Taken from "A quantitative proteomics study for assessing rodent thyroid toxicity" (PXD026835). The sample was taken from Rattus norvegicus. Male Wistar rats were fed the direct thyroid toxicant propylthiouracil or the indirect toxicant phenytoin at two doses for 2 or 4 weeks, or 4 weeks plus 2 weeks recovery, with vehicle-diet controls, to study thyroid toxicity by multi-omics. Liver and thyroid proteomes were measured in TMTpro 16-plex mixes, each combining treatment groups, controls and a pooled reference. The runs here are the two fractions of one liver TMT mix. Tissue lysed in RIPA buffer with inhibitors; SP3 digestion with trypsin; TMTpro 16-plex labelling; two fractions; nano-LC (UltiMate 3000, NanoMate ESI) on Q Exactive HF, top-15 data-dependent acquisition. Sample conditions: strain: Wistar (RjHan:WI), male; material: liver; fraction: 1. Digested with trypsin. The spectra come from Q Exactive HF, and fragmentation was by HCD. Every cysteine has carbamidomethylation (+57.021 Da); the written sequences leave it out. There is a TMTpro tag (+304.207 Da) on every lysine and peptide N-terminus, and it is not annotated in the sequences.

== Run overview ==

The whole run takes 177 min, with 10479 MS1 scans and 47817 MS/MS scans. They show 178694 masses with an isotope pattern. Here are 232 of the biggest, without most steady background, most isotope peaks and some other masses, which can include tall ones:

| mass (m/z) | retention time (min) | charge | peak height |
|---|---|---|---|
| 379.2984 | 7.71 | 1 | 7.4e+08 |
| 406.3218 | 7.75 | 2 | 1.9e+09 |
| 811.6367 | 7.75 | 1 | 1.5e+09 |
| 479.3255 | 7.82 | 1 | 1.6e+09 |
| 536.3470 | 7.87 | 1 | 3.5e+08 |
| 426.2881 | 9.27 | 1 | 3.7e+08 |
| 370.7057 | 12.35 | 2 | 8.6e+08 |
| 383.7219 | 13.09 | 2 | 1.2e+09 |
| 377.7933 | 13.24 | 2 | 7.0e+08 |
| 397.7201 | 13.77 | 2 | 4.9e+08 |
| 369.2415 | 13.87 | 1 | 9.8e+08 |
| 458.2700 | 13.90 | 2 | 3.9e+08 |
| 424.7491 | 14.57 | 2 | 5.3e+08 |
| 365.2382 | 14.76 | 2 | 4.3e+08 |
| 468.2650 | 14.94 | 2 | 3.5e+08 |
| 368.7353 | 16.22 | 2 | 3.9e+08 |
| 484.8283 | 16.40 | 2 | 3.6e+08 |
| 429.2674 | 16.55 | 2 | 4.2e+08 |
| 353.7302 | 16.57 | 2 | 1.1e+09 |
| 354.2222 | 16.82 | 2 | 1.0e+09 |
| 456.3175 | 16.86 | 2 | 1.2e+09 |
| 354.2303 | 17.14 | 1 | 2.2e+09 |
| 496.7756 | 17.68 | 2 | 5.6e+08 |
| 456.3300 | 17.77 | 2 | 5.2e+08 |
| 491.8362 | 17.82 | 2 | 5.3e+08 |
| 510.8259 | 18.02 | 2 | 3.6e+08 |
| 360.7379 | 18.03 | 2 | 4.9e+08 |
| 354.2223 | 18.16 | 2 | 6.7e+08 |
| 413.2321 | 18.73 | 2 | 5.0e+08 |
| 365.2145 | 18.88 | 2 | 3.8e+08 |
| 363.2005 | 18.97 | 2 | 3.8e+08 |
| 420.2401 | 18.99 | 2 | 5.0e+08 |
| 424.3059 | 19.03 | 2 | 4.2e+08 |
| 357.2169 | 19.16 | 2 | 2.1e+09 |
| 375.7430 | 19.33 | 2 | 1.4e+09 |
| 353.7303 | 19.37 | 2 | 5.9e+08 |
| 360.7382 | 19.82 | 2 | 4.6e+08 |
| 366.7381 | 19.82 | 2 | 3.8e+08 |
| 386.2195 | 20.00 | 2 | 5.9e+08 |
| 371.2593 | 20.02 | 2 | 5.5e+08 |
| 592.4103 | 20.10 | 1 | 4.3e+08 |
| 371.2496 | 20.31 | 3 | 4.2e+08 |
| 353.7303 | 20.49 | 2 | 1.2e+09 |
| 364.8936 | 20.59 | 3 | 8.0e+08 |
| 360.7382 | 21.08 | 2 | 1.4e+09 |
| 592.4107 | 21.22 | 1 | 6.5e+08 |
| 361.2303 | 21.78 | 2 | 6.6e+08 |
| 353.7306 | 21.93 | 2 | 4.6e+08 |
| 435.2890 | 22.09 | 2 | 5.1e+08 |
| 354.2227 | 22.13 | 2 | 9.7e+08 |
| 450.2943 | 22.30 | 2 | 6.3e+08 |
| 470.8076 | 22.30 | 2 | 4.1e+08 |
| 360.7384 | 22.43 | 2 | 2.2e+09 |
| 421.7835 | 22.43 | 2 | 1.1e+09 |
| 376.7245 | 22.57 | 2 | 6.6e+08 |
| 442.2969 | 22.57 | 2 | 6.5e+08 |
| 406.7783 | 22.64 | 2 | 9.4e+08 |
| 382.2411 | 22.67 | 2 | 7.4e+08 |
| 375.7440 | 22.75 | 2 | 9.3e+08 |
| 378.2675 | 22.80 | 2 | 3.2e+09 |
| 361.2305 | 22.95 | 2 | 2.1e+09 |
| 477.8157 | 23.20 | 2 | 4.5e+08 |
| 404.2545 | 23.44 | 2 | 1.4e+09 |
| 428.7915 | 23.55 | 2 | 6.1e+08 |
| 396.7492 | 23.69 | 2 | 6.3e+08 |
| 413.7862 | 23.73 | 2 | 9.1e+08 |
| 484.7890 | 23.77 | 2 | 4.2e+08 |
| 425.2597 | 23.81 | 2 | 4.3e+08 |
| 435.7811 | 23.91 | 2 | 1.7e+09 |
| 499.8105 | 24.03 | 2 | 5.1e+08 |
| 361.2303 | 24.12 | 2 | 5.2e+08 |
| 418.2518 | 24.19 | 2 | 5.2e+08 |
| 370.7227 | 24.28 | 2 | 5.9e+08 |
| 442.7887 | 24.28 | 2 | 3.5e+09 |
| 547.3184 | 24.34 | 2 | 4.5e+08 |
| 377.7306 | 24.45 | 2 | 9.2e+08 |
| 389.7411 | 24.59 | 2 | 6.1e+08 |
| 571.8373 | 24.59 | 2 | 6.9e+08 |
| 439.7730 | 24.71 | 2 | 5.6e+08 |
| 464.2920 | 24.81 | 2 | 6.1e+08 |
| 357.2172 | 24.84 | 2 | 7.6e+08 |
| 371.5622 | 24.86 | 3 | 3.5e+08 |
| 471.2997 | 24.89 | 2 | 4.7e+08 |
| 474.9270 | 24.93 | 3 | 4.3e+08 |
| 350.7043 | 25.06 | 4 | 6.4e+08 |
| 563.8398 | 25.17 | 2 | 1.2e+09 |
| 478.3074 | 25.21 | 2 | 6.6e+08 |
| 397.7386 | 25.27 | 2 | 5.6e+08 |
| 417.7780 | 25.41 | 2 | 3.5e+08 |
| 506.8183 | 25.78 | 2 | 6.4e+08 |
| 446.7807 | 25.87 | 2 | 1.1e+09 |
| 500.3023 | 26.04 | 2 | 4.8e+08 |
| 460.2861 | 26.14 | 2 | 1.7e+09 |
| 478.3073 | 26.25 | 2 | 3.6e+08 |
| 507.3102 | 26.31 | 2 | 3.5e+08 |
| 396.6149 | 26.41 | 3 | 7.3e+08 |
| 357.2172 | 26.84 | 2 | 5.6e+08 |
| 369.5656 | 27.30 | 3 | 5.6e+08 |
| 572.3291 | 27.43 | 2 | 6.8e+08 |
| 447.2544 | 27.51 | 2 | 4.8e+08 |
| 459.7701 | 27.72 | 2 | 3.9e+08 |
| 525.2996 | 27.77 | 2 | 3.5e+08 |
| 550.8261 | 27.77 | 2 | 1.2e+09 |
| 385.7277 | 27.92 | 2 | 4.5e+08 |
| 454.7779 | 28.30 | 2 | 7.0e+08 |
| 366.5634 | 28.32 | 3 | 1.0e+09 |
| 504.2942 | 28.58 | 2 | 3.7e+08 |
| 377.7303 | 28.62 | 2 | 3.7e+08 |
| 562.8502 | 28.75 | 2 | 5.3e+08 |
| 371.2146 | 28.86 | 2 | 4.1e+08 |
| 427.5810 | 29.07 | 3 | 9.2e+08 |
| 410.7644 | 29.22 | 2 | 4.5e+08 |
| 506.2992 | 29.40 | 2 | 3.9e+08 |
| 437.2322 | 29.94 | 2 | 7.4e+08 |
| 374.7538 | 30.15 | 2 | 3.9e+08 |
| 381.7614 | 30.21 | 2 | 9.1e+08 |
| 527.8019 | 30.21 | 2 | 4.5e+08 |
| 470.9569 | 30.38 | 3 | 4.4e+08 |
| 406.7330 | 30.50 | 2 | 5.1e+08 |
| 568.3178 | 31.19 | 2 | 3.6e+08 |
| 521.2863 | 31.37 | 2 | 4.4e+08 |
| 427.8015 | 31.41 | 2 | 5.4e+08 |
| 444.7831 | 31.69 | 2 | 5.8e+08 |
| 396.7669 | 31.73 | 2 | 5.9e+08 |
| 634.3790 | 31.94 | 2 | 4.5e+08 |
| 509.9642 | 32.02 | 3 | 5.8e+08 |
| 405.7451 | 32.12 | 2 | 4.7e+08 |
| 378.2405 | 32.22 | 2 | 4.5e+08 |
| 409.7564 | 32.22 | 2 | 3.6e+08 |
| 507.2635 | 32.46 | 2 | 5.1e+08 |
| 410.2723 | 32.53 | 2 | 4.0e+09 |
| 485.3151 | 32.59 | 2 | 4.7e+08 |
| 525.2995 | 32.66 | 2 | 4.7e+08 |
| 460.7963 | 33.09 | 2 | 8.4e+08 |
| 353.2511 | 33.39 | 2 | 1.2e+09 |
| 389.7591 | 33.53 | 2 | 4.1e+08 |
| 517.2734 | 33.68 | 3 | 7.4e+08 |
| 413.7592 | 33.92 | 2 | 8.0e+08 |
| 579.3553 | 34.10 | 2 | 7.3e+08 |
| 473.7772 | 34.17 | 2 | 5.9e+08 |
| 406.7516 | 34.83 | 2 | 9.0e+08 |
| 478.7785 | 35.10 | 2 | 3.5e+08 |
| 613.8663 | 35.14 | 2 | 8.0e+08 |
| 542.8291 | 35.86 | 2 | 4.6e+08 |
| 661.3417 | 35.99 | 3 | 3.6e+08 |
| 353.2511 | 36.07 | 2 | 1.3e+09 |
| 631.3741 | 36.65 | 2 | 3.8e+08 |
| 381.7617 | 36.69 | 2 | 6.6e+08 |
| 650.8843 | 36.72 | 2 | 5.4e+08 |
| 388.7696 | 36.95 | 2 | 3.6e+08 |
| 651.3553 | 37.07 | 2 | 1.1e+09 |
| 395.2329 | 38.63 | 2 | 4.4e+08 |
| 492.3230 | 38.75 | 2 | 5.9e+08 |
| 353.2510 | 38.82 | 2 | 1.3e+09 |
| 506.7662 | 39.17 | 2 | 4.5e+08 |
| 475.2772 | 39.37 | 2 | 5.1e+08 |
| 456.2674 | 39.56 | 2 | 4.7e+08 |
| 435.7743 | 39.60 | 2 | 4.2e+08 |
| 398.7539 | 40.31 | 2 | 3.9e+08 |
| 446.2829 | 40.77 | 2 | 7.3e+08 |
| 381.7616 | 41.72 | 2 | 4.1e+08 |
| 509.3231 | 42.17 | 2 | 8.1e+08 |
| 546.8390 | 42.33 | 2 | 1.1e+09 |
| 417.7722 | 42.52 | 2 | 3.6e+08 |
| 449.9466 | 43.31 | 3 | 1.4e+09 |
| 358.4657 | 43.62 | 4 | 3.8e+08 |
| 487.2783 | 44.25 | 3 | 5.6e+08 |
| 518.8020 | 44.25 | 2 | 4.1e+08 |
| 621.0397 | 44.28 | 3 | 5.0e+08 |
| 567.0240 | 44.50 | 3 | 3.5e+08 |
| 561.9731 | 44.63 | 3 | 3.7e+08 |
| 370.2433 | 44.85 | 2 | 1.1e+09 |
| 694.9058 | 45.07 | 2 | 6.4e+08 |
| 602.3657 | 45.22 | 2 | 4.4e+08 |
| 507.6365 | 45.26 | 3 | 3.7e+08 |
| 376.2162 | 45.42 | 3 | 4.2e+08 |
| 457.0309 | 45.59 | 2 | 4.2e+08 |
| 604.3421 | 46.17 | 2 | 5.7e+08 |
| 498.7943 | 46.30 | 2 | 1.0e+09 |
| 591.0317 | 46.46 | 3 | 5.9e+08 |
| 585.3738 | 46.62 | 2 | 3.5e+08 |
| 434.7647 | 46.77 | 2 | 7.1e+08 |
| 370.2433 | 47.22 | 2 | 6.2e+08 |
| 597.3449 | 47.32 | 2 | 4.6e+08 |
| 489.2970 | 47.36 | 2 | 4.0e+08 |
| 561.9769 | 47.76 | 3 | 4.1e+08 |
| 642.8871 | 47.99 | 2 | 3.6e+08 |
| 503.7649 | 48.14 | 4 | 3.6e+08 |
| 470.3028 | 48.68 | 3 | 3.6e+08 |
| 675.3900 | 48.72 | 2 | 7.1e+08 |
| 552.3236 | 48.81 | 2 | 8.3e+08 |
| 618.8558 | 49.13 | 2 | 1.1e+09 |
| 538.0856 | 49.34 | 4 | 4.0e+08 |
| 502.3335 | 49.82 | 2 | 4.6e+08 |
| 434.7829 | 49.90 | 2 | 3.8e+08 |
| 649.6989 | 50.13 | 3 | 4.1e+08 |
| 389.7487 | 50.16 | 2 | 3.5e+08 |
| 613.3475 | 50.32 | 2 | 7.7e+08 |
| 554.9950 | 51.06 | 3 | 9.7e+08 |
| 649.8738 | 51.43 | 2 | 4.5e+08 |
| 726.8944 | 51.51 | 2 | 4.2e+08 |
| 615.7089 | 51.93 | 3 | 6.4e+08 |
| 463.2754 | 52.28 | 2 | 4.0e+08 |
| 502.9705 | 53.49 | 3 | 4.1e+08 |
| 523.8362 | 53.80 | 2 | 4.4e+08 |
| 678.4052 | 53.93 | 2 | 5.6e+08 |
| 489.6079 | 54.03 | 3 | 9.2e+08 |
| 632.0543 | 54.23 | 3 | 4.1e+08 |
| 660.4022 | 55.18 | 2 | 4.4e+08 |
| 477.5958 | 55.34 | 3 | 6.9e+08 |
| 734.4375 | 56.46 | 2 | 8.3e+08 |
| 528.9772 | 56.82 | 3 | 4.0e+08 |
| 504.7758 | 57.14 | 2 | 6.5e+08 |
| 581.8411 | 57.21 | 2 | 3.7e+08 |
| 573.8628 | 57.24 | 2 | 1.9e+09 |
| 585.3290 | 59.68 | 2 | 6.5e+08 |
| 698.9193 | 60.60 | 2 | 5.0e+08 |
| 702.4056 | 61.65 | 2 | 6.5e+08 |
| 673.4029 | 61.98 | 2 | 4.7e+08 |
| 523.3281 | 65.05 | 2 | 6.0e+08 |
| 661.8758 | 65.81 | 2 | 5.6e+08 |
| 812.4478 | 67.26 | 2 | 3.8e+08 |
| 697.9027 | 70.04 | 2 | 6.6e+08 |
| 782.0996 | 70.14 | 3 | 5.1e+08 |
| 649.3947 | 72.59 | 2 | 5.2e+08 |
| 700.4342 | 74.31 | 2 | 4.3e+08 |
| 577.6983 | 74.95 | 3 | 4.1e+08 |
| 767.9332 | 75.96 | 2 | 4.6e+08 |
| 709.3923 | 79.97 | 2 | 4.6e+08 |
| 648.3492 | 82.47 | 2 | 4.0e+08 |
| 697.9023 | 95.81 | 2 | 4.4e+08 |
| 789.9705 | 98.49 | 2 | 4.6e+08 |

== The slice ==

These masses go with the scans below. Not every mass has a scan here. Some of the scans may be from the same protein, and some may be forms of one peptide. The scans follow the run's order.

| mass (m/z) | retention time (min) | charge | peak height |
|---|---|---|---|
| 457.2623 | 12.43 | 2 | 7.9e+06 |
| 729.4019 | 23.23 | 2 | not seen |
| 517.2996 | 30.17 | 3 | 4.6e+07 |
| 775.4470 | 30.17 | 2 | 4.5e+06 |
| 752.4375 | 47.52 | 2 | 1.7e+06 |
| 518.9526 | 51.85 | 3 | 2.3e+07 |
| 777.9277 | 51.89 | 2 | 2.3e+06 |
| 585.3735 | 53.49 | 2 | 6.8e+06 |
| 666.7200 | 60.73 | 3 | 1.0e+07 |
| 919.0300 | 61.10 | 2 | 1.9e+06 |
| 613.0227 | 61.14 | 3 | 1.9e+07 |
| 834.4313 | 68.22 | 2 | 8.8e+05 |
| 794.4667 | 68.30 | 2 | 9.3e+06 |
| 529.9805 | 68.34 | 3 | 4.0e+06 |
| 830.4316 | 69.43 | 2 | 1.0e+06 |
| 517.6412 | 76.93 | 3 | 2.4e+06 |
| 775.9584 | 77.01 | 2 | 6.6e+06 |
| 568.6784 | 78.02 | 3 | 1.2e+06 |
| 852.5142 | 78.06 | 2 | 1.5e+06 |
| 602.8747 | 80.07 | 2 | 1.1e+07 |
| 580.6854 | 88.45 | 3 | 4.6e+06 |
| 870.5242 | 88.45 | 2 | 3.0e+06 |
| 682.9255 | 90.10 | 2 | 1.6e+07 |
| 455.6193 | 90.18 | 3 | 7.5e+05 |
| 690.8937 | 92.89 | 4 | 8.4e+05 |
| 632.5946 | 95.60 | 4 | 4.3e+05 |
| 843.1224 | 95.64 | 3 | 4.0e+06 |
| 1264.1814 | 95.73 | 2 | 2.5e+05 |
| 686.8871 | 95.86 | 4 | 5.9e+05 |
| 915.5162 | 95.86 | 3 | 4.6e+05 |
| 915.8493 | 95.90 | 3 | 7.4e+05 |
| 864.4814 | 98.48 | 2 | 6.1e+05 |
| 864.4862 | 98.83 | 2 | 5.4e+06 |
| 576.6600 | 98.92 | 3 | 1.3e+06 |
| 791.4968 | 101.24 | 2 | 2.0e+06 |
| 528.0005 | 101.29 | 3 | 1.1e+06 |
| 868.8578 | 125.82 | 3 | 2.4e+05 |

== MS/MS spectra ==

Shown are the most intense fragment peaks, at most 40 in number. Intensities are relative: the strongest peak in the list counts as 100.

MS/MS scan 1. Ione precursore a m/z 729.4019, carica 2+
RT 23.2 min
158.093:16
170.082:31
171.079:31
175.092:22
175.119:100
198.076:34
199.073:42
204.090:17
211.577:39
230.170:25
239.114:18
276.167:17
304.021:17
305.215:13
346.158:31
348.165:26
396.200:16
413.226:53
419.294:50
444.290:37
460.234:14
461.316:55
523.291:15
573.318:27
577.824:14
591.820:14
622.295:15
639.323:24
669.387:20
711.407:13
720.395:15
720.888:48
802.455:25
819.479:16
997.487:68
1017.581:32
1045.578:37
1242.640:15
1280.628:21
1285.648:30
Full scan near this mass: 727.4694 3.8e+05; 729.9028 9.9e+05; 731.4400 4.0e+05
Likeliest peptide: RPFNPEHTR
ID confidence: confident
Peak assignments: 175.12 = y1 | 276.17 = y2 | 413.23 = y3 | 639.32 = y5 | 997.49 = y8 | 461.32 = b1 | 819.48 = b4 | 1045.58 = b6 | 523.29 = b6 2+ | 591.82 = b7 2+ | 158.09 = y1-NH3 | 396.20 = y3-NH3 | 622.30 = y5-NH3 | 802.46 = b4-NH3 | 1017.58 = a6 | 720.40 = parent-H2O 2+ | 720.89 = parent-NH3 2+ | 239.11 = int(HT) | 305.22 = tag ion

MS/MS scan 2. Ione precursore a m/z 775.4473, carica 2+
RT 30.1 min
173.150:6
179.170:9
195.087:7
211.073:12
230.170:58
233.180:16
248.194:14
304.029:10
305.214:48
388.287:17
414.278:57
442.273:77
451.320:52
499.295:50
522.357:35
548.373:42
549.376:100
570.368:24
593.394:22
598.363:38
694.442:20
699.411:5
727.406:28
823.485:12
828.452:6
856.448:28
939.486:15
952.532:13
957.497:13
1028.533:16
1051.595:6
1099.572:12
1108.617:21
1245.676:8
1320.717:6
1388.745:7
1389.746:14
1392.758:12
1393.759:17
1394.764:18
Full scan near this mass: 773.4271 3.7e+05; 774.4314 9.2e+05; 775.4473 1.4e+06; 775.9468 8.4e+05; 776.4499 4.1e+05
Likeliest peptide: HGVEETAAK
ID confidence: confident
Peak assignments: 451.32 = y1 | 522.36 = y2 | 593.39 = y3 | 694.44 = y4 | 823.49 = y5 | 952.53 = y6 | 1051.60 = y7 | 1108.62 = y8 | 442.27 = b1 | 499.30 = b2 | 598.36 = b3 | 727.41 = b4 | 856.45 = b5 | 957.50 = b6 | 1028.53 = b7 | 1099.57 = b8 | 939.49 = b6-H2O | 414.28 = a1 | 570.37 = a3 | 699.41 = a4 | 828.45 = a5 | 305.21 = tag ion

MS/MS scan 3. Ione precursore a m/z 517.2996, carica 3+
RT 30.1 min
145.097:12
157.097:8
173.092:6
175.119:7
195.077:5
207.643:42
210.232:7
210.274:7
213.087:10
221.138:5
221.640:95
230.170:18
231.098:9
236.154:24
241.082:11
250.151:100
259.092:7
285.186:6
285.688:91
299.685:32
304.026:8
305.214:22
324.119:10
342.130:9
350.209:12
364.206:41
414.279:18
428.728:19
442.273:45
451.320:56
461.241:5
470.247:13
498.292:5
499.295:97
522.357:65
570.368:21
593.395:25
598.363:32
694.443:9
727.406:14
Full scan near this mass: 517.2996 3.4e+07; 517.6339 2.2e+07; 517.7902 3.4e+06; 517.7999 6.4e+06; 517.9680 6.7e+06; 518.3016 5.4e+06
Same neutral mass as scan 2, in a different charge state and at about the same time. The peaks in common include scan 2's b1, b2, b3, b4, y1, y2, y3 and y4.
Likeliest peptide: HGVEETAAK
ID confidence: confident
Peak assignments: 451.32 = y1 | 522.36 = y2 | 593.40 = y3 | 694.44 = y4 | 442.27 = b1 | 221.64 = b1 2+ | 499.30 = b2 | 250.15 = b2 2+ | 598.36 = b3 | 299.69 = b3 2+ | 727.41 = b4 | 364.21 = b4 2+ | 428.73 = b5 2+ | 470.25 = b6-H2O 2+ | 414.28 = a1 | 570.37 = a3 | 145.10 = int(TA-CO) | 157.10 = int(GV) | 173.09 = int(TA) | 213.09 = int(ET-H2O) | 231.10 = int(ET) | 241.08 = int(EE-H2O) | 259.09 = int(EE) | 305.21 = tag ion

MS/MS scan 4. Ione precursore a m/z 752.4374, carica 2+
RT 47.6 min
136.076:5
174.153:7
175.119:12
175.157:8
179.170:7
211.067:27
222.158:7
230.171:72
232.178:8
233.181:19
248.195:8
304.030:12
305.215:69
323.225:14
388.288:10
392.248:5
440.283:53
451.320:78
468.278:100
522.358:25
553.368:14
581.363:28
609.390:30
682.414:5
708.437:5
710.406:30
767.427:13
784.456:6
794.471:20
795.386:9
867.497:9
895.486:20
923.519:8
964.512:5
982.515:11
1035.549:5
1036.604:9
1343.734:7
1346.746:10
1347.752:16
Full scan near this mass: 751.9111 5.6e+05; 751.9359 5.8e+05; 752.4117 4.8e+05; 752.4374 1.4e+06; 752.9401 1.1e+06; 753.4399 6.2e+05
Likeliest peptide: YIEGQSAK
ID confidence: confident
Peak assignments: 451.32 = y1 | 522.36 = y2 | 609.39 = y3 | 794.47 = y5 | 923.52 = y6 | 1036.60 = y7 | 468.28 = b1 | 581.36 = b2 | 710.41 = b3 | 767.43 = b4 | 895.49 = b5 | 982.52 = b6 | 964.51 = b6-H2O | 1035.55 = b7-H2O | 440.28 = a1 | 553.37 = a2 | 682.41 = a3 | 136.08 = imm(Y) | 305.22 = tag ion

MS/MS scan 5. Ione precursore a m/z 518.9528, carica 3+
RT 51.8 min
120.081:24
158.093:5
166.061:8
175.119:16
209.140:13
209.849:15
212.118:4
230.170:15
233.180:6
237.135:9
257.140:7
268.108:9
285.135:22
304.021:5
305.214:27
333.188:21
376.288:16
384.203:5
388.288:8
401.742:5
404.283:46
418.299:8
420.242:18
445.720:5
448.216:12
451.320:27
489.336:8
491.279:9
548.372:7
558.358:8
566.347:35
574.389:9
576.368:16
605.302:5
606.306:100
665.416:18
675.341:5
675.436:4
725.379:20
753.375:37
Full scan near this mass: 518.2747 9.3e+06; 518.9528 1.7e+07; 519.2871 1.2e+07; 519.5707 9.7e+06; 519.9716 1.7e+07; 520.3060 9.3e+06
Likeliest peptide: DADFHVDK
ID confidence: confident
Peak assignments: 451.32 = y1 | 566.35 = y2 | 665.42 = y3 | 401.74 = y4 2+ | 420.24 = b1 | 491.28 = b2 | 606.31 = b3 | 753.38 = b4 | 445.72 = b5 2+ | 725.38 = a4 | 209.14 = int(HV-CO) | 237.14 = int(HV) | 257.14 = int(FH-CO) | 285.14 = int(FH) | 384.20 = int(FHV) | 120.08 = imm(F) | 305.21 = tag ion
Likely also present: VIGSGCNLDSAR, 3+, precursor 518.27. Ions: 175.12 = y1 | 333.19 = y3 | 448.22 = y4 | 574.39 = b3 | 675.34 = y6

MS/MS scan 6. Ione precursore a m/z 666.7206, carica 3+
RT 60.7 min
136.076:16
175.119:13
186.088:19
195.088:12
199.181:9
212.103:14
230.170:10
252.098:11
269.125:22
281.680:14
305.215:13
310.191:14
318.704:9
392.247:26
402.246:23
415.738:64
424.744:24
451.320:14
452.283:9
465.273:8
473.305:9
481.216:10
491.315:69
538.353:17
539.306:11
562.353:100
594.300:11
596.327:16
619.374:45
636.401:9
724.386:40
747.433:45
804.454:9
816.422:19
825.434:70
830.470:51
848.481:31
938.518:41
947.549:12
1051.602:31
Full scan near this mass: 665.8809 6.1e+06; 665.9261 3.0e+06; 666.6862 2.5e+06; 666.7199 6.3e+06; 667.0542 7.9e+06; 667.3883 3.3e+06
Likeliest peptide: SVAGQTVLITGAGHGIGR
ID confidence: confident
Peak assignments: 175.12 = y1 | 402.25 = y4 | 539.31 = y5 | 596.33 = y6 | 724.39 = y8 | 825.43 = y9 | 938.52 = y10 | 1051.60 = y11 | 392.25 = b1 | 491.32 = b2 | 562.35 = b3 | 619.37 = b4 | 747.43 = b5 | 848.48 = b6 | 947.55 = b7 | 473.31 = b2-H2O | 830.47 = b6-H2O | 186.09 = int(GQ) | 195.09 = int(GH) | 305.22 = tag ion

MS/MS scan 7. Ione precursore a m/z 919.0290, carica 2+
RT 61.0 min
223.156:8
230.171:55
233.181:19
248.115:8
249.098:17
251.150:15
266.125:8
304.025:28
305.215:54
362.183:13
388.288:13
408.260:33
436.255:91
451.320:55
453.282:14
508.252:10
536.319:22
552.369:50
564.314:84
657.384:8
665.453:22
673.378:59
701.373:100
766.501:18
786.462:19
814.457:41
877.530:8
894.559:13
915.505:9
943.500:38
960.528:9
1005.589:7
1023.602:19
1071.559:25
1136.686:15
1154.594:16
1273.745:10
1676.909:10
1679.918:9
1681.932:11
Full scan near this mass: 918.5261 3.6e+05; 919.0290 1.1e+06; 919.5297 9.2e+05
Likeliest peptide: MQHLEQTLTK
ID confidence: confident
Peak assignments: 451.32 = y1 | 552.37 = y2 | 665.45 = y3 | 766.50 = y4 | 894.56 = y5 | 1023.60 = y6 | 1136.69 = y7 | 1273.75 = y8 | 436.26 = b1 | 564.31 = b2 | 701.37 = b3 | 814.46 = b4 | 943.50 = b5 | 1071.56 = b6 | 877.53 = y5-NH3 | 1005.59 = y6-H2O | 1154.59 = b7-H2O | 408.26 = a1 | 536.32 = a2 | 673.38 = a3 | 786.46 = a4 | 915.51 = a5 | 223.16 = int(HL-CO) | 251.15 = int(HL) | 266.13 = int(QH) | 508.25 = int(QHLE) | 305.22 = tag ion

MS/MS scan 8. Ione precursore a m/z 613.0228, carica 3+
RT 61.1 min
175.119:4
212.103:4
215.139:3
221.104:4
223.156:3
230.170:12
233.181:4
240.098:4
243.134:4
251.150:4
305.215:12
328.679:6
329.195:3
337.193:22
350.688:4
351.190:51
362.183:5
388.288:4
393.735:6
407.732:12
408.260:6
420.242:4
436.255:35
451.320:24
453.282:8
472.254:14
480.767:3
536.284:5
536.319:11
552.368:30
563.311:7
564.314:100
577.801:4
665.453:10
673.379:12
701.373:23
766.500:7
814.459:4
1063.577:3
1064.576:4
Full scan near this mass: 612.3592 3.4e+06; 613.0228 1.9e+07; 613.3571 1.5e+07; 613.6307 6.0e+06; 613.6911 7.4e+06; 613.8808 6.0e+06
The same neutral mass as scan 7, at another charge and at about the same time. The peaks in common include scan 7's b1, b2, b3, b4, y1, y2, y3 and y4.
Likeliest peptide: MQHLEQTLTK
ID confidence: confident
Peak assignments: 451.32 = y1 | 552.37 = y2 | 665.45 = y3 | 766.50 = y4 | 436.26 = b1 | 564.31 = b2 | 701.37 = b3 | 351.19 = b3 2+ | 814.46 = b4 | 407.73 = b4 2+ | 472.25 = b5 2+ | 536.28 = b6 2+ | 577.80 = b7-H2O 2+ | 408.26 = a1 | 536.32 = a2 | 673.38 = a3 | 215.14 = int(TL) | 223.16 = int(HL-CO) | 243.13 = int(LE) | 251.15 = int(HL) | 305.22 = tag ion

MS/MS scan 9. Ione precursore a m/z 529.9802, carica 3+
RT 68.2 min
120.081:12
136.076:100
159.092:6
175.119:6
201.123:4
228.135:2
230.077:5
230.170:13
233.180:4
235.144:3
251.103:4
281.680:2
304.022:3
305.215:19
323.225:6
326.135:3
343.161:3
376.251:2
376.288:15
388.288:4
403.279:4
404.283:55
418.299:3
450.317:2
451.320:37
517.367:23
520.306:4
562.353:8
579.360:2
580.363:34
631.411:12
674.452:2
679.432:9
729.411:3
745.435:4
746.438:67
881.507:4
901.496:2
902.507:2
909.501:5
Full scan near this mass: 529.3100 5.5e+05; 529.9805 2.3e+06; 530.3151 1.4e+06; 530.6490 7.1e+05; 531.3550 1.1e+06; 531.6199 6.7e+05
Likeliest peptide: VINDYVEK
ID confidence: confident
Peak assignments: 451.32 = y1 | 580.36 = y2 | 679.43 = y3 | 404.28 = b1 | 517.37 = b2 | 631.41 = b3 | 746.44 = b4 | 909.50 = b5 | 562.35 = y2-H2O | 281.68 = y2-H2O 2+ | 729.41 = b4-NH3 | 376.29 = a1 | 881.51 = a5 | 228.14 = int(IN) | 230.08 = int(ND) | 343.16 = int(IND) | 136.08 = imm(Y) | 305.22 = tag ion

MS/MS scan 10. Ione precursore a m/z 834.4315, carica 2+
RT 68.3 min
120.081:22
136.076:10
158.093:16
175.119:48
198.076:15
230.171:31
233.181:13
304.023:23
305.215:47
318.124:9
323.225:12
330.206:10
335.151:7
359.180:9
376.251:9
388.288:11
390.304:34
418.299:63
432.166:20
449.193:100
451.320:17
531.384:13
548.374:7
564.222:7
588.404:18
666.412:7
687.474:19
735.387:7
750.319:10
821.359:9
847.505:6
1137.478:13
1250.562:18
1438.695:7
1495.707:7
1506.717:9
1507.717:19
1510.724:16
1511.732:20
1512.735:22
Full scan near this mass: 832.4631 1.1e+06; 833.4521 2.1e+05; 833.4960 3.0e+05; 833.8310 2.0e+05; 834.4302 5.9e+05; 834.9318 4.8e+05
Likeliest peptide: LLGVCASVDNCR
ID confidence: confident
Peak assignments: 175.12 = y1 | 335.15 = y2 | 449.19 = y3 | 564.22 = y4 | 750.32 = y6 | 821.36 = y7 | 1137.48 = y10 | 1250.56 = y11 | 418.30 = b1 | 531.38 = b2 | 588.40 = b3 | 687.47 = b4 | 847.51 = b5 | 158.09 = y1-NH3 | 318.12 = y2-NH3 | 432.17 = y3-NH3 | 390.30 = a1 | 305.22 = tag ion

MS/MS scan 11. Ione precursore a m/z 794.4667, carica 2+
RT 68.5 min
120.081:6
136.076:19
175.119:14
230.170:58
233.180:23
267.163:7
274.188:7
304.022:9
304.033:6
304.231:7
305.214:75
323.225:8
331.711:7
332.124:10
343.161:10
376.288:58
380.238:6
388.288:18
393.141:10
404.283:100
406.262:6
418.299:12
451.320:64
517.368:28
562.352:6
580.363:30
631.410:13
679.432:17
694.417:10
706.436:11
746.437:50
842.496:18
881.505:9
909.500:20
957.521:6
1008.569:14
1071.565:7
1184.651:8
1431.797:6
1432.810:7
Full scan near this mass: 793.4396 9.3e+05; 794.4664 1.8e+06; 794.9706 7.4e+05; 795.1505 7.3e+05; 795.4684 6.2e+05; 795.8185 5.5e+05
The same neutral mass as scan 9, at another charge and at about the same time. Shared peaks include that scan's b1, b2, b3, b4, b5, y1, y2 and y3.
Likeliest peptide: VINDYVEK
ID confidence: confident
Peak assignments: 451.32 = y1 | 580.36 = y2 | 679.43 = y3 | 842.50 = y4 | 957.52 = y5 | 1071.57 = y6 | 1184.65 = y7 | 404.28 = b1 | 517.37 = b2 | 631.41 = b3 | 746.44 = b4 | 909.50 = b5 | 1008.57 = b6 | 562.35 = y2-H2O | 376.29 = a1 | 881.51 = a5 | 343.16 = int(IND) | 393.14 = int(NDY) | 136.08 = imm(Y) | 305.21 = tag ion

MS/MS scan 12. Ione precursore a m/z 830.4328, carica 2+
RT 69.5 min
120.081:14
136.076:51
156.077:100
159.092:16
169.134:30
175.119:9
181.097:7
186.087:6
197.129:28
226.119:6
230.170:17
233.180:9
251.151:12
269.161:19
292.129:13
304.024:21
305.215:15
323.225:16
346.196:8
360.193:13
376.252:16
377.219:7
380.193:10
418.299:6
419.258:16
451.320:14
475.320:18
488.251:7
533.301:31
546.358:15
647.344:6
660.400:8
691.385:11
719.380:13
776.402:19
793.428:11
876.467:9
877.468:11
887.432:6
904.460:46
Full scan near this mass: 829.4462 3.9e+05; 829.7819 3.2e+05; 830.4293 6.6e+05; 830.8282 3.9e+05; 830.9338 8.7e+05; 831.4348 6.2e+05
Likeliest peptide: NNWGQPVYQLH
ID confidence: confident
Peak assignments: 156.08 = y1 | 269.16 = y2 | 419.26 = b1 | 533.30 = b2 | 719.38 = b3 | 776.40 = b4 | 904.46 = b5 | 251.15 = y2-H2O | 380.19 = y3-NH3 | 887.43 = b5-NH3 | 691.39 = a3 | 876.47 = a5 | 169.13 = int(PV-CO) | 186.09 = int(GQ) | 197.13 = int(PV) | 226.12 = int(QP) | 292.13 = int(YQ) | 360.19 = int(PVY) | 488.25 = int(QPVY) | 136.08 = imm(Y) | 159.09 = imm(W) | 305.22 = tag ion

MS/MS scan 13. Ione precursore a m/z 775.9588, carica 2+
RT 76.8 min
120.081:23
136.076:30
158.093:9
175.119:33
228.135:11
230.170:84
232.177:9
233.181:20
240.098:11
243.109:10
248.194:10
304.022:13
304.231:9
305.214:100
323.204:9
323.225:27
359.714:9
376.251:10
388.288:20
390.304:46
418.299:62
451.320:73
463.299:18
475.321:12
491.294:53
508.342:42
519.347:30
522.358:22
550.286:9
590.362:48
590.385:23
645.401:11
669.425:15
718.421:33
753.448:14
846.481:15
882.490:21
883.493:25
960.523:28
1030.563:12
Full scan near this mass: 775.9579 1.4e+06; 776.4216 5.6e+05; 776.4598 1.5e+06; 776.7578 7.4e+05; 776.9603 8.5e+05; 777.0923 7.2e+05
Likeliest peptide: LTAYEFAK
ID confidence: confident
Peak assignments: 451.32 = y1 | 522.36 = y2 | 669.43 = y3 | 418.30 = b1 | 519.35 = b2 | 590.39 = b3 | 753.45 = b4 | 882.49 = b5 | 390.30 = a1 | 120.08 = imm(F) | 136.08 = imm(Y) | 305.21 = tag ion
Likely also present: WVQQNIAYFGGNHGK, 3+, precursor 776.42. Ions: 508.34 = y2 | 590.36 = b2 | 645.40 = y3 | 718.42 = b3 | 846.48 = b4 | 960.52 = b5

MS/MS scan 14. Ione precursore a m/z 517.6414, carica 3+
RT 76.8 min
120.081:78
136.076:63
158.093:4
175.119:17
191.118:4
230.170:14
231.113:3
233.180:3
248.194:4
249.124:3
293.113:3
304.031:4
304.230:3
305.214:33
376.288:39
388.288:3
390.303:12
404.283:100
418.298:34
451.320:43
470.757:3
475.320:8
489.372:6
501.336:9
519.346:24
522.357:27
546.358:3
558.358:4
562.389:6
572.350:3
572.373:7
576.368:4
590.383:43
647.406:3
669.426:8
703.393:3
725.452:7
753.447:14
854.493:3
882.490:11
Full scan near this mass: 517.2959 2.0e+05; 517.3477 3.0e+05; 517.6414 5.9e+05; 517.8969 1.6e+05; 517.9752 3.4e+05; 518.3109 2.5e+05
The same neutral mass as scan 13, in a different charge state and at about the same time. The peaks in common include that scan's b1, b2, b3, b4, b5, y1, y2 and y3.
Likeliest peptide: LTAYEFAK
ID confidence: confident
Peak assignments: 451.32 = y1 | 522.36 = y2 | 669.43 = y3 | 418.30 = b1 | 519.35 = b2 | 590.38 = b3 | 753.45 = b4 | 882.49 = b5 | 501.34 = b2-H2O | 572.37 = b3-H2O | 390.30 = a1 | 562.39 = a3 | 725.45 = a4 | 854.49 = a5 | 293.11 = int(YE) | 120.08 = imm(F) | 136.08 = imm(Y) | 305.21 = tag ion

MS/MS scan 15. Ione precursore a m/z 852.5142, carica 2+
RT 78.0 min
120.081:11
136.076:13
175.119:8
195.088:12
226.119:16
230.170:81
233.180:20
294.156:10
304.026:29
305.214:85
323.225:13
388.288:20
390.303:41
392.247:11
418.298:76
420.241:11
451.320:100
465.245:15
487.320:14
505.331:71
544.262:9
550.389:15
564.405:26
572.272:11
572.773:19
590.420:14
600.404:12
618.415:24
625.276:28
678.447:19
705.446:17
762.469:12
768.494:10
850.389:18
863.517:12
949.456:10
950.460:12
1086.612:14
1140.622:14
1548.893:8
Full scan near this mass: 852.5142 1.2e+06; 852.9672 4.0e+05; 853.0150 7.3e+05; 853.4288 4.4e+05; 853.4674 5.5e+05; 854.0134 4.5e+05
Likeliest peptide: LSISGTYNLK
ID confidence: confident
Peak assignments: 451.32 = y1 | 564.41 = y2 | 678.45 = y3 | 1086.61 = y7 | 418.30 = b1 | 505.33 = b2 | 618.42 = b3 | 705.45 = b4 | 762.47 = b5 | 863.52 = b6 | 1140.62 = b8 | 487.32 = b2-H2O | 600.40 = b3-H2O | 390.30 = a1 | 590.42 = a3 | 136.08 = imm(Y) | 305.21 = tag ion

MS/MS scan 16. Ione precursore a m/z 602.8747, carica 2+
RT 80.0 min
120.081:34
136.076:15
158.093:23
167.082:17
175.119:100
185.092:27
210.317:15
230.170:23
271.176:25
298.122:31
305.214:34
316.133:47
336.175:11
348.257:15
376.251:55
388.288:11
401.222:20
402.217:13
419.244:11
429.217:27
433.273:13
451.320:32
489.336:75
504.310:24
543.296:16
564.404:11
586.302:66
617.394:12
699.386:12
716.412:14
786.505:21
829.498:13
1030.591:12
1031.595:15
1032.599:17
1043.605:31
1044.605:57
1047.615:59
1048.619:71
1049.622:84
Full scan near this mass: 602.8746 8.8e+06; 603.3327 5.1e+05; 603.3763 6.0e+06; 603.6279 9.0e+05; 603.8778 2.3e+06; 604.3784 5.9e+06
Likeliest peptide: ALLPSMLR
ID confidence: probable
Peak assignments: 175.12 = y1 | 419.24 = y3 | 716.41 = y6 | 829.50 = y7 | 376.25 = b1 | 489.34 = b2 | 786.51 = b5 | 158.09 = y1-NH3 | 271.18 = y2-NH3 | 402.22 = y3-NH3 | 586.30 = y5-NH3 | 699.39 = y6-NH3 | 348.26 = a1 | 298.12 = int(PSM-H2O) | 316.13 = int(PSM) | 429.22 = int(LPSM) | 305.21 = tag ion

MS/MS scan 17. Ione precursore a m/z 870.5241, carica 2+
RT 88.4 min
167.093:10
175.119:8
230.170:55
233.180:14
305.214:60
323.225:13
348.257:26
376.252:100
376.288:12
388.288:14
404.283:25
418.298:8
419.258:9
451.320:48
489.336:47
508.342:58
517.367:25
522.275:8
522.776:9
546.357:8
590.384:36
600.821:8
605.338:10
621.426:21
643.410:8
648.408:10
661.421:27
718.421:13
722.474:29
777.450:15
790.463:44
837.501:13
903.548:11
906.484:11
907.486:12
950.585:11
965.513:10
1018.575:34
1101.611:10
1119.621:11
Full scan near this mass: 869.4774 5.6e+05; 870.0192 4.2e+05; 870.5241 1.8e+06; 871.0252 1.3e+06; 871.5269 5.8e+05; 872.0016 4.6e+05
Likeliest peptide: ALTAELDTLGK
ID confidence: confident
Peak assignments: 451.32 = y1 | 508.34 = y2 | 621.43 = y3 | 722.47 = y4 | 837.50 = y5 | 419.26 = y5 2+ | 950.59 = y6 | 376.25 = b1 | 489.34 = b2 | 590.38 = b3 | 661.42 = b4 | 790.46 = b5 | 903.55 = b6 | 1018.58 = b7 | 1119.62 = b8 | 643.41 = b4-H2O | 1101.61 = b8-H2O | 348.26 = a1 | 305.21 = tag ion

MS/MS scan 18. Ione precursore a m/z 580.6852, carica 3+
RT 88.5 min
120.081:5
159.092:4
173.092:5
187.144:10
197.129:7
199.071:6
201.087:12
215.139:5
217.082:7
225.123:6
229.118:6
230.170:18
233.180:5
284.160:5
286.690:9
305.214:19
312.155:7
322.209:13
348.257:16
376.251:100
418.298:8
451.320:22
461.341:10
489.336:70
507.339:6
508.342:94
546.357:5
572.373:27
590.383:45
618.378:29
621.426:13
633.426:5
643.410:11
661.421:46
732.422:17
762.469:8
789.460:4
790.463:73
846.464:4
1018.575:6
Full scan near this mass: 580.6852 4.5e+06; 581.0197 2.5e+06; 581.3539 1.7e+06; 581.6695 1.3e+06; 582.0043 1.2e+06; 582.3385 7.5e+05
Same neutral mass as scan 17, at another charge and at about the same time. Shared peaks include that scan's b2, b3, b4, b5, b7, y1, y2 and y3.
Likeliest peptide: ALTAELDTLGK
ID confidence: confident
Peak assignments: 451.32 = y1 | 508.34 = y2 | 621.43 = y3 | 376.25 = b1 | 489.34 = b2 | 590.38 = b3 | 661.42 = b4 | 790.46 = b5 | 1018.58 = b7 | 572.37 = b3-H2O | 643.41 = b4-H2O | 348.26 = a1 | 461.34 = a2 | 633.43 = a4 | 762.47 = a5 | 173.09 = int(TA) | 187.14 = int(LT-CO) | 197.13 = int(LT-H2O) | 199.07 = int(DT-H2O) | 201.09 = int(AE) | 215.14 = int(LT) | 217.08 = int(DT) | 229.12 = int(LD) | 305.21 = tag ion

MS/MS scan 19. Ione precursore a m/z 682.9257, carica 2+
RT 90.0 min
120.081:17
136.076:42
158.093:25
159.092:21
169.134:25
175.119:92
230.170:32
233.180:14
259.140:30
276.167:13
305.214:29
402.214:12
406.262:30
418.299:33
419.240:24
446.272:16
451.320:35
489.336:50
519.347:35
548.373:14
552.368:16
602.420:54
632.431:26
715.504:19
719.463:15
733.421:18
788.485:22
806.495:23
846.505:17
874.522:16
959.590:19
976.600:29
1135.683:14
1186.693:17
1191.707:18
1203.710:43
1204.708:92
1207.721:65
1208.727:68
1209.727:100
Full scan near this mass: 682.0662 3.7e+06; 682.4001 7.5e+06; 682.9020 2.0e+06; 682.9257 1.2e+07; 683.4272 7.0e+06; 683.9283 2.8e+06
Likeliest peptide: TLLSSLGITR
ID confidence: confident
Peak assignments: 175.12 = y1 | 276.17 = y2 | 446.27 = y4 | 733.42 = y7 | 846.51 = y8 | 959.59 = y9 | 406.26 = b1 | 519.35 = b2 | 632.43 = b3 | 719.46 = b4 | 806.50 = b5 | 976.60 = b7 | 158.09 = y1-NH3 | 259.14 = y2-NH3 | 788.49 = b5-H2O | 305.21 = tag ion

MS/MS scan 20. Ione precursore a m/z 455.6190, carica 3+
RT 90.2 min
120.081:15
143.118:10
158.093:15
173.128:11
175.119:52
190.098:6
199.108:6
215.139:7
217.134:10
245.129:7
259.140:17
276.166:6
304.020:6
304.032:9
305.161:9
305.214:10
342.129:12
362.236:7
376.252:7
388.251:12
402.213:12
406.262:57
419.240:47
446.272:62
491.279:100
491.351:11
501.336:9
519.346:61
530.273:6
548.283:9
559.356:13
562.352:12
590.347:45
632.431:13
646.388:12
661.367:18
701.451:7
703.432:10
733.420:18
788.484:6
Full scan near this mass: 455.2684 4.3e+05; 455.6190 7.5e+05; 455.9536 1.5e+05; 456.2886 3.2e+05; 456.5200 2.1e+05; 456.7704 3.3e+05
The same neutral mass as scan 19, at another charge and at about the same time. The peaks in common include scan 19's b1, b2, b3, y1, y2, y4 and y7.
Likeliest peptide: TLLSSLGITR
ID confidence: confident
Peak assignments: 175.12 = y1 | 276.17 = y2 | 446.27 = y4 | 559.36 = y5 | 646.39 = y6 | 733.42 = y7 | 406.26 = b1 | 519.35 = b2 | 632.43 = b3 | 158.09 = y1-NH3 | 259.14 = y2-NH3 | 501.34 = b2-H2O | 701.45 = b4-H2O | 788.48 = b5-H2O | 491.35 = a2 | 215.14 = int(IT) | 305.21 = tag ion

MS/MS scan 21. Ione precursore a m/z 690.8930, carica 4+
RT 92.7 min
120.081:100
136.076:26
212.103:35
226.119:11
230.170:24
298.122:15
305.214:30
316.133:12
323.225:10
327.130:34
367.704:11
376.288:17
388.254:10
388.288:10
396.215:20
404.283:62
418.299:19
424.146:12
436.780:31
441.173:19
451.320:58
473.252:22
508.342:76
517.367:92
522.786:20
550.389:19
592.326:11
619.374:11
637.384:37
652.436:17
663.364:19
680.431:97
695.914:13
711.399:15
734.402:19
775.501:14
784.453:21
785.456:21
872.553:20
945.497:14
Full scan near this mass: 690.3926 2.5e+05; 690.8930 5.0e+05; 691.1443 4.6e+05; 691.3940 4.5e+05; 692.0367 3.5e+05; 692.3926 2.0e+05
Likeliest peptide: GTEAAGATVVEAVPMSLPPQVK
ID confidence: probable
Peak assignments: 451.32 = y1 | 550.39 = y2 | 775.50 = y4 | 388.25 = y4 2+ | 872.55 = y5 | 436.78 = y5 2+ | 592.33 = b3 | 663.36 = b4 | 734.40 = b5 | 945.50 = b8-H2O | 305.21 = tag ion

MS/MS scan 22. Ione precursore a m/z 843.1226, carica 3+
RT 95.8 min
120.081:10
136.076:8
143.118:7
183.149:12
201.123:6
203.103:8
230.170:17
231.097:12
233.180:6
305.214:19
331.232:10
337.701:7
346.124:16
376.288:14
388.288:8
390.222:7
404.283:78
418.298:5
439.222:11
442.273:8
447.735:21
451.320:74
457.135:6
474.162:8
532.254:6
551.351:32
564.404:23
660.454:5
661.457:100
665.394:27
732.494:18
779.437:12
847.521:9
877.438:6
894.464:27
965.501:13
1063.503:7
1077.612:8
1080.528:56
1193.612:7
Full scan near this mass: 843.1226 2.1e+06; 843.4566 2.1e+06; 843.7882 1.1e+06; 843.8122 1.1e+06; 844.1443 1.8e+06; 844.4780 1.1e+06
Likeliest peptide: VFNNDADLSGITEDAPLK
ID confidence: confident
Peak assignments: 451.32 = y1 | 564.40 = y2 | 661.46 = y3 | 331.23 = y3 2+ | 732.49 = y4 | 847.52 = y5 | 1077.61 = y7 | 404.28 = b1 | 551.35 = b2 | 665.39 = b3 | 779.44 = b4 | 894.46 = b5 | 965.50 = b6 | 1080.53 = b7 | 1193.61 = b8 | 877.44 = b5-NH3 | 1063.50 = b7-NH3 | 376.29 = a1 | 201.12 = int(LS) | 203.10 = int(TE-CO) | 231.10 = int(TE) | 346.12 = int(TED) | 120.08 = imm(F) | 305.21 = tag ion

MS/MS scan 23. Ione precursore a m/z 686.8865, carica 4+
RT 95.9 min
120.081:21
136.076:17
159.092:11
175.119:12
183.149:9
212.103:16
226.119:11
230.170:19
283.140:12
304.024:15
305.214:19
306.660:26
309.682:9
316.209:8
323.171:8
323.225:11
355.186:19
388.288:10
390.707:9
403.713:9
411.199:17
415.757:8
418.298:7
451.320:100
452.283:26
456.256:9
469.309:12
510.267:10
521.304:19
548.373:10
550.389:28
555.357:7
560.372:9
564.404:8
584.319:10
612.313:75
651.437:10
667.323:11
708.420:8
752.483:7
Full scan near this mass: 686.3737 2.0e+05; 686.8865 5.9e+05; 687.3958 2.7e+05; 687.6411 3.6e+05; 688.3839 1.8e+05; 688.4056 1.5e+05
Likeliest peptide: FCPPPPQIPNAQVIETTVK
ID confidence: probable
Peak assignments: 451.32 = y1 | 550.39 = y2 | 651.44 = y3 | 752.48 = y4 | 452.28 = b1 | 612.31 = b2 | 584.32 = a2 | 212.10 = int(PN) | 226.12 = int(PQ) | 283.14 = int(PNA) | 323.17 = int(PPQ) | 411.20 = int(PNAQ) | 510.27 = int(PNAQV) | 120.08 = imm(F) | 305.21 = tag ion

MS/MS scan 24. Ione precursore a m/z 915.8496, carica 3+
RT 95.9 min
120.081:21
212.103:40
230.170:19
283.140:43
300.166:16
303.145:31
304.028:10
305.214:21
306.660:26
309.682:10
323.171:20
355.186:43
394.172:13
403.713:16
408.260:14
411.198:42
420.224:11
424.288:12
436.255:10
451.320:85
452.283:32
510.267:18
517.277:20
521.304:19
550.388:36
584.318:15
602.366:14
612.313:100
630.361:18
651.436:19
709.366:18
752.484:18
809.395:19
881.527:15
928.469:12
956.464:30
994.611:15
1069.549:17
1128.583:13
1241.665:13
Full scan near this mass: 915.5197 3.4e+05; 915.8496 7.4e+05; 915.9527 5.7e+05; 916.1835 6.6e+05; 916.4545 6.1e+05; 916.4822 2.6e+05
Likeliest peptide: FCPPPPQIPNAQVIETTVK picked at isotope +1
ID confidence: confident
Peak assignments: 451.32 = y1 | 550.39 = y2 | 651.44 = y3 | 752.48 = y4 | 881.53 = y5 | 994.61 = y6 | 452.28 = b1 | 612.31 = b2 | 709.37 = b3 | 1128.58 = b7 | 1241.67 = b8 | 602.37 = y8-H2O 2+ | 424.29 = a1 | 584.32 = a2 | 212.10 = int(PN) | 283.14 = int(PNA) | 323.17 = int(PPQ) | 411.20 = int(PNAQ) | 420.22 = int(PPPQ) | 436.26 = int(PPQI) | 510.27 = int(PNAQV) | 517.28 = int(PPPPQ) | 630.36 = int(PPPPQI) | 120.08 = imm(F) | 305.21 = tag ion

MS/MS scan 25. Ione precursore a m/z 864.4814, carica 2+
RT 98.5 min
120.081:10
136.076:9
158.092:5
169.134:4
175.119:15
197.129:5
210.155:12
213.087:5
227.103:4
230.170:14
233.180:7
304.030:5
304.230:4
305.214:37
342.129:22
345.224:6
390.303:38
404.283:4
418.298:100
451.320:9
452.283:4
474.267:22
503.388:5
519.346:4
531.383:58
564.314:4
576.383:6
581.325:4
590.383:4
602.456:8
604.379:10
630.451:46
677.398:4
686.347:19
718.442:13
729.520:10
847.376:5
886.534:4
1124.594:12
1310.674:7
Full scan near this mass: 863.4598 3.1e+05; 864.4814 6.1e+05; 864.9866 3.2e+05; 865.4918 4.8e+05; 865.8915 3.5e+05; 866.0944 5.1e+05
Likeliest peptide: LWPVLEPDEVAR
ID confidence: probable
Peak assignments: 175.12 = y1 | 345.22 = y3 | 474.27 = y4 | 686.35 = y6 | 1124.59 = y10 | 1310.67 = y11 | 418.30 = b1 | 604.38 = b2 | 158.09 = y1-NH3 | 390.30 = a1 | 576.38 = a2 | 169.13 = int(PV-CO) | 197.13 = int(PV) | 213.09 = int(PD) | 227.10 = int(EP) | 342.13 = int(EPD) | 305.21 = tag ion

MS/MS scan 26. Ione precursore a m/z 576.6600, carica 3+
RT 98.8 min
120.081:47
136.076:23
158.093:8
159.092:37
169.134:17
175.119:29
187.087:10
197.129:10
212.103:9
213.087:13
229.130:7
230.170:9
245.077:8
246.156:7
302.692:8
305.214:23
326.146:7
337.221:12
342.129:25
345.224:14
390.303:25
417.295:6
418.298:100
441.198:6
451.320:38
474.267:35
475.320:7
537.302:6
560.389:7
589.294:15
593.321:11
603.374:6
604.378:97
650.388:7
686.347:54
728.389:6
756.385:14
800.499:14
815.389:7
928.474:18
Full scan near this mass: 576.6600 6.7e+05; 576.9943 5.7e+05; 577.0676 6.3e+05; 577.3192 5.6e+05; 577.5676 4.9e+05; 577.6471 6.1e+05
Same neutral mass as scan 25, at another charge and at about the same time. Shared peaks include scan 25's b1, b2, y1, y3, y4 and y6.
Likeliest peptide: LWPVLEPDEVAR
ID confidence: confident
Peak assignments: 175.12 = y1 | 246.16 = y2 | 345.22 = y3 | 474.27 = y4 | 589.29 = y5 | 686.35 = y6 | 815.39 = y7 | 928.47 = y8 | 418.30 = b1 | 604.38 = b2 | 800.50 = b4 | 158.09 = y1-NH3 | 229.13 = y2-NH3 | 390.30 = a1 | 169.13 = int(PV-CO) | 197.13 = int(PV) | 213.09 = int(PD) | 245.08 = int(DE) | 342.13 = int(EPD) | 441.20 = int(PDEV) | 159.09 = imm(W) | 305.21 = tag ion

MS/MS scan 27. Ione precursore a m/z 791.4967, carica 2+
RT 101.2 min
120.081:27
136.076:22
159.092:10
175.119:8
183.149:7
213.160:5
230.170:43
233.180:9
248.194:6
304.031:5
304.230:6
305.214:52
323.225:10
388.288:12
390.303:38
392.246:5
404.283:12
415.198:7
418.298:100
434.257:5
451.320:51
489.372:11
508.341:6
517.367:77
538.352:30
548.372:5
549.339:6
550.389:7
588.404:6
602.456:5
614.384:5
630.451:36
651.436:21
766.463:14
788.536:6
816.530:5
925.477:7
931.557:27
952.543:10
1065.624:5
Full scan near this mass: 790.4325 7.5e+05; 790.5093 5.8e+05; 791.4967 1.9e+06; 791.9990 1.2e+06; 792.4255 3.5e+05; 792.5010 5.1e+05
Likeliest peptide: LVLWDISK
ID confidence: confident
Peak assignments: 451.32 = y1 | 538.35 = y2 | 651.44 = y3 | 766.46 = y4 | 952.54 = y5 | 1065.62 = y6 | 418.30 = b1 | 517.37 = b2 | 630.45 = b3 | 816.53 = b4 | 931.56 = b5 | 390.30 = a1 | 489.37 = a2 | 602.46 = a3 | 788.54 = a4 | 213.16 = int(VL) | 415.20 = int(LWD) | 159.09 = imm(W) | 305.21 = tag ion

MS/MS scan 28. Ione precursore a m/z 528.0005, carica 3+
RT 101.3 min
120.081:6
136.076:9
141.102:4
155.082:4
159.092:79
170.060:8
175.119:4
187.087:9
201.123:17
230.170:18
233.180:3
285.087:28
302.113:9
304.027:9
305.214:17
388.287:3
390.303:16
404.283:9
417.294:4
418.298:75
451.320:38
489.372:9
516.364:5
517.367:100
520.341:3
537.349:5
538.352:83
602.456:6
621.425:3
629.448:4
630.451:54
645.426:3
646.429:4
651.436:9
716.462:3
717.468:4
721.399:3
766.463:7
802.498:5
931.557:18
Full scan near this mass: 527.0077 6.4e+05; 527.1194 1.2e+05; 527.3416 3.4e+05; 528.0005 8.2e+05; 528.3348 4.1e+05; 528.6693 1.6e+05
Same neutral mass as scan 27, in a different charge state and at about the same time. The peaks in common include that scan's b1, b2, b3, b5, y1, y2, y3 and y4.
Likeliest peptide: LVLWDISK
ID confidence: confident
Peak assignments: 451.32 = y1 | 538.35 = y2 | 651.44 = y3 | 766.46 = y4 | 418.30 = b1 | 517.37 = b2 | 630.45 = b3 | 931.56 = b5 | 520.34 = y2-H2O | 390.30 = a1 | 489.37 = a2 | 602.46 = a3 | 201.12 = int(IS) | 302.11 = int(WD) | 159.09 = imm(W) | 305.21 = tag ion

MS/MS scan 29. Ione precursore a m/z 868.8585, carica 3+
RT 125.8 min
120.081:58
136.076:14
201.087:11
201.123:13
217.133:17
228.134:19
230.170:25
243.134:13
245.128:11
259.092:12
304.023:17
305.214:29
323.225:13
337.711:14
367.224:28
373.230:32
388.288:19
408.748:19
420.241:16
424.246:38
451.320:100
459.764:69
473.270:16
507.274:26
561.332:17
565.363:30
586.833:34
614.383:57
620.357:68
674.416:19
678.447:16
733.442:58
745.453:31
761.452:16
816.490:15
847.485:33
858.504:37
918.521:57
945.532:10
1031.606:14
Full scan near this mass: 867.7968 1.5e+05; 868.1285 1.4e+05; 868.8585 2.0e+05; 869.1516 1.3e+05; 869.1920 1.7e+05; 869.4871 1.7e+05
Likeliest peptide: GAQLAAENLGISLASLLLNK
ID confidence: probable
Peak assignments: 451.32 = y1 | 565.36 = y2 | 678.45 = y3 | 561.33 = b3 | 674.42 = b4 | 745.45 = b5 | 816.49 = b6 | 945.53 = b7 | 305.21 = tag ion

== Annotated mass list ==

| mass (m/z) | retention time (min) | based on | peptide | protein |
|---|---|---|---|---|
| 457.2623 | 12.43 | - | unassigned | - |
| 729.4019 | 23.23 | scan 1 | RPFNPEHTR | Serpina1 |
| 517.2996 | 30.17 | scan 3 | HGVEETAAK | Hsd17b13 |
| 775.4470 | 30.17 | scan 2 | HGVEETAAK | Hsd17b13 |
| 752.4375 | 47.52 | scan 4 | YIEGQSAK | Cfh |
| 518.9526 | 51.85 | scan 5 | DADFHVDK | Serpina1 |
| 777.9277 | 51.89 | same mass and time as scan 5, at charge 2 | DADFHVDK | Serpina1 |
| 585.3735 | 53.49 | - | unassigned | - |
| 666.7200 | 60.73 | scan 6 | SVAGQTVLITGAGHGIGR | Hsd17b13 |
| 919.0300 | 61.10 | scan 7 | MQHLEQTLTK | Serpina1 |
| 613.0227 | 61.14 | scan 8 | MQHLEQTLTK | Serpina1 |
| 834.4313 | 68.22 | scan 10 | LLGVCASVDNCR | A1cf |
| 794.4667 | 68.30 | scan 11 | VINDYVEK | Serpina1 |
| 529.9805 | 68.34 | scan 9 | VINDYVEK | Serpina1 |
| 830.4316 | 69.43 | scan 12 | NNWGQPVYQLH | A1cf |
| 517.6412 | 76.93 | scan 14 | LTAYEFAK | Hsd17b13 (or a close relative) |
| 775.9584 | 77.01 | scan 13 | LTAYEFAK | Hsd17b13 (or a close relative) |
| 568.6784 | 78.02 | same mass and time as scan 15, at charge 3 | LSISGTYNLK | Serpina1 |
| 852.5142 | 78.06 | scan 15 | LSISGTYNLK | Serpina1 |
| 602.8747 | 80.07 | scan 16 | ALLPSMLR | Hsd17b13 |
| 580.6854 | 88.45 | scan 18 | ALTAELDTLGK | Hsd17b13 |
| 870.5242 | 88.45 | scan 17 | ALTAELDTLGK | Hsd17b13 |
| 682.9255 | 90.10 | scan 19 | TLLSSLGITR | Serpina1 |
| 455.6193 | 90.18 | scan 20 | TLLSSLGITR | Serpina1 |
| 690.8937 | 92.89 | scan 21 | GTEAAGATVVEAVPMSLPPQVK | Serpina1 |
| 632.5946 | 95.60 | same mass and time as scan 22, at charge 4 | VFNNDADLSGITEDAPLK | Serpina1 |
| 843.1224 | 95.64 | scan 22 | VFNNDADLSGITEDAPLK | Serpina1 |
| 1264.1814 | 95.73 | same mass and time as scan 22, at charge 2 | VFNNDADLSGITEDAPLK | Serpina1 |
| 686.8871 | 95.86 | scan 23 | FCPPPPQIPNAQVIETTVK | Cfh |
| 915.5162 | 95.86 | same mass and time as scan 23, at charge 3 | FCPPPPQIPNAQVIETTVK | Cfh |
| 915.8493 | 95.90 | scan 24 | FCPPPPQIPNAQVIETTVK picked at isotope +1 | Cfh |
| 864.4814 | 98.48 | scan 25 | LWPVLEPDEVAR | Hsd17b13 |
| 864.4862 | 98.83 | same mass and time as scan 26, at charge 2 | LWPVLEPDEVAR | Hsd17b13 |
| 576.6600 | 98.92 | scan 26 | LWPVLEPDEVAR | Hsd17b13 |
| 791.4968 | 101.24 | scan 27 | LVLWDISK | Hsd17b13 |
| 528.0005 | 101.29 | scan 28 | LVLWDISK | Hsd17b13 |
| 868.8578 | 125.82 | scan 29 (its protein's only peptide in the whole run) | GAQLAAENLGISLASLLLNK | Hmbs (rests on one peptide) |

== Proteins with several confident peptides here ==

- Scans 1, 5, 7, 8, 9, 11, 15, 19, 20, 21 and 22: 8 peptides of Alpha-1-antiproteinase (Serpina1, P17475). These scans cover residues 174-181, 214-230, 278-287, 309-346 and 362-383 of its 411 residues.
- Scans 2, 3, 6, 13, 14, 16, 17, 18, 25, 26, 27 and 28: 7 peptides of 17-beta-hydroxysteroid dehydrogenase 13 (Hsd17b13, Q5M875). These scans cover residues 33-58, 63-79, 154-161, 198-208 and 233-244 of its 300 residues. 1 of the peptides could also come from a close relative.
- Scans 4, 23 and 24: 2 peptides of Complement factor H (Cfh, Q91YB6). These scans cover residues 406-413 and 809-827 of its 1236 residues.
- Scans 10 and 12: 2 peptides of APOBEC1 complementation factor (A1cf, Q923K9). These scans cover residues 126-137 and 457-467 of its 594 residues.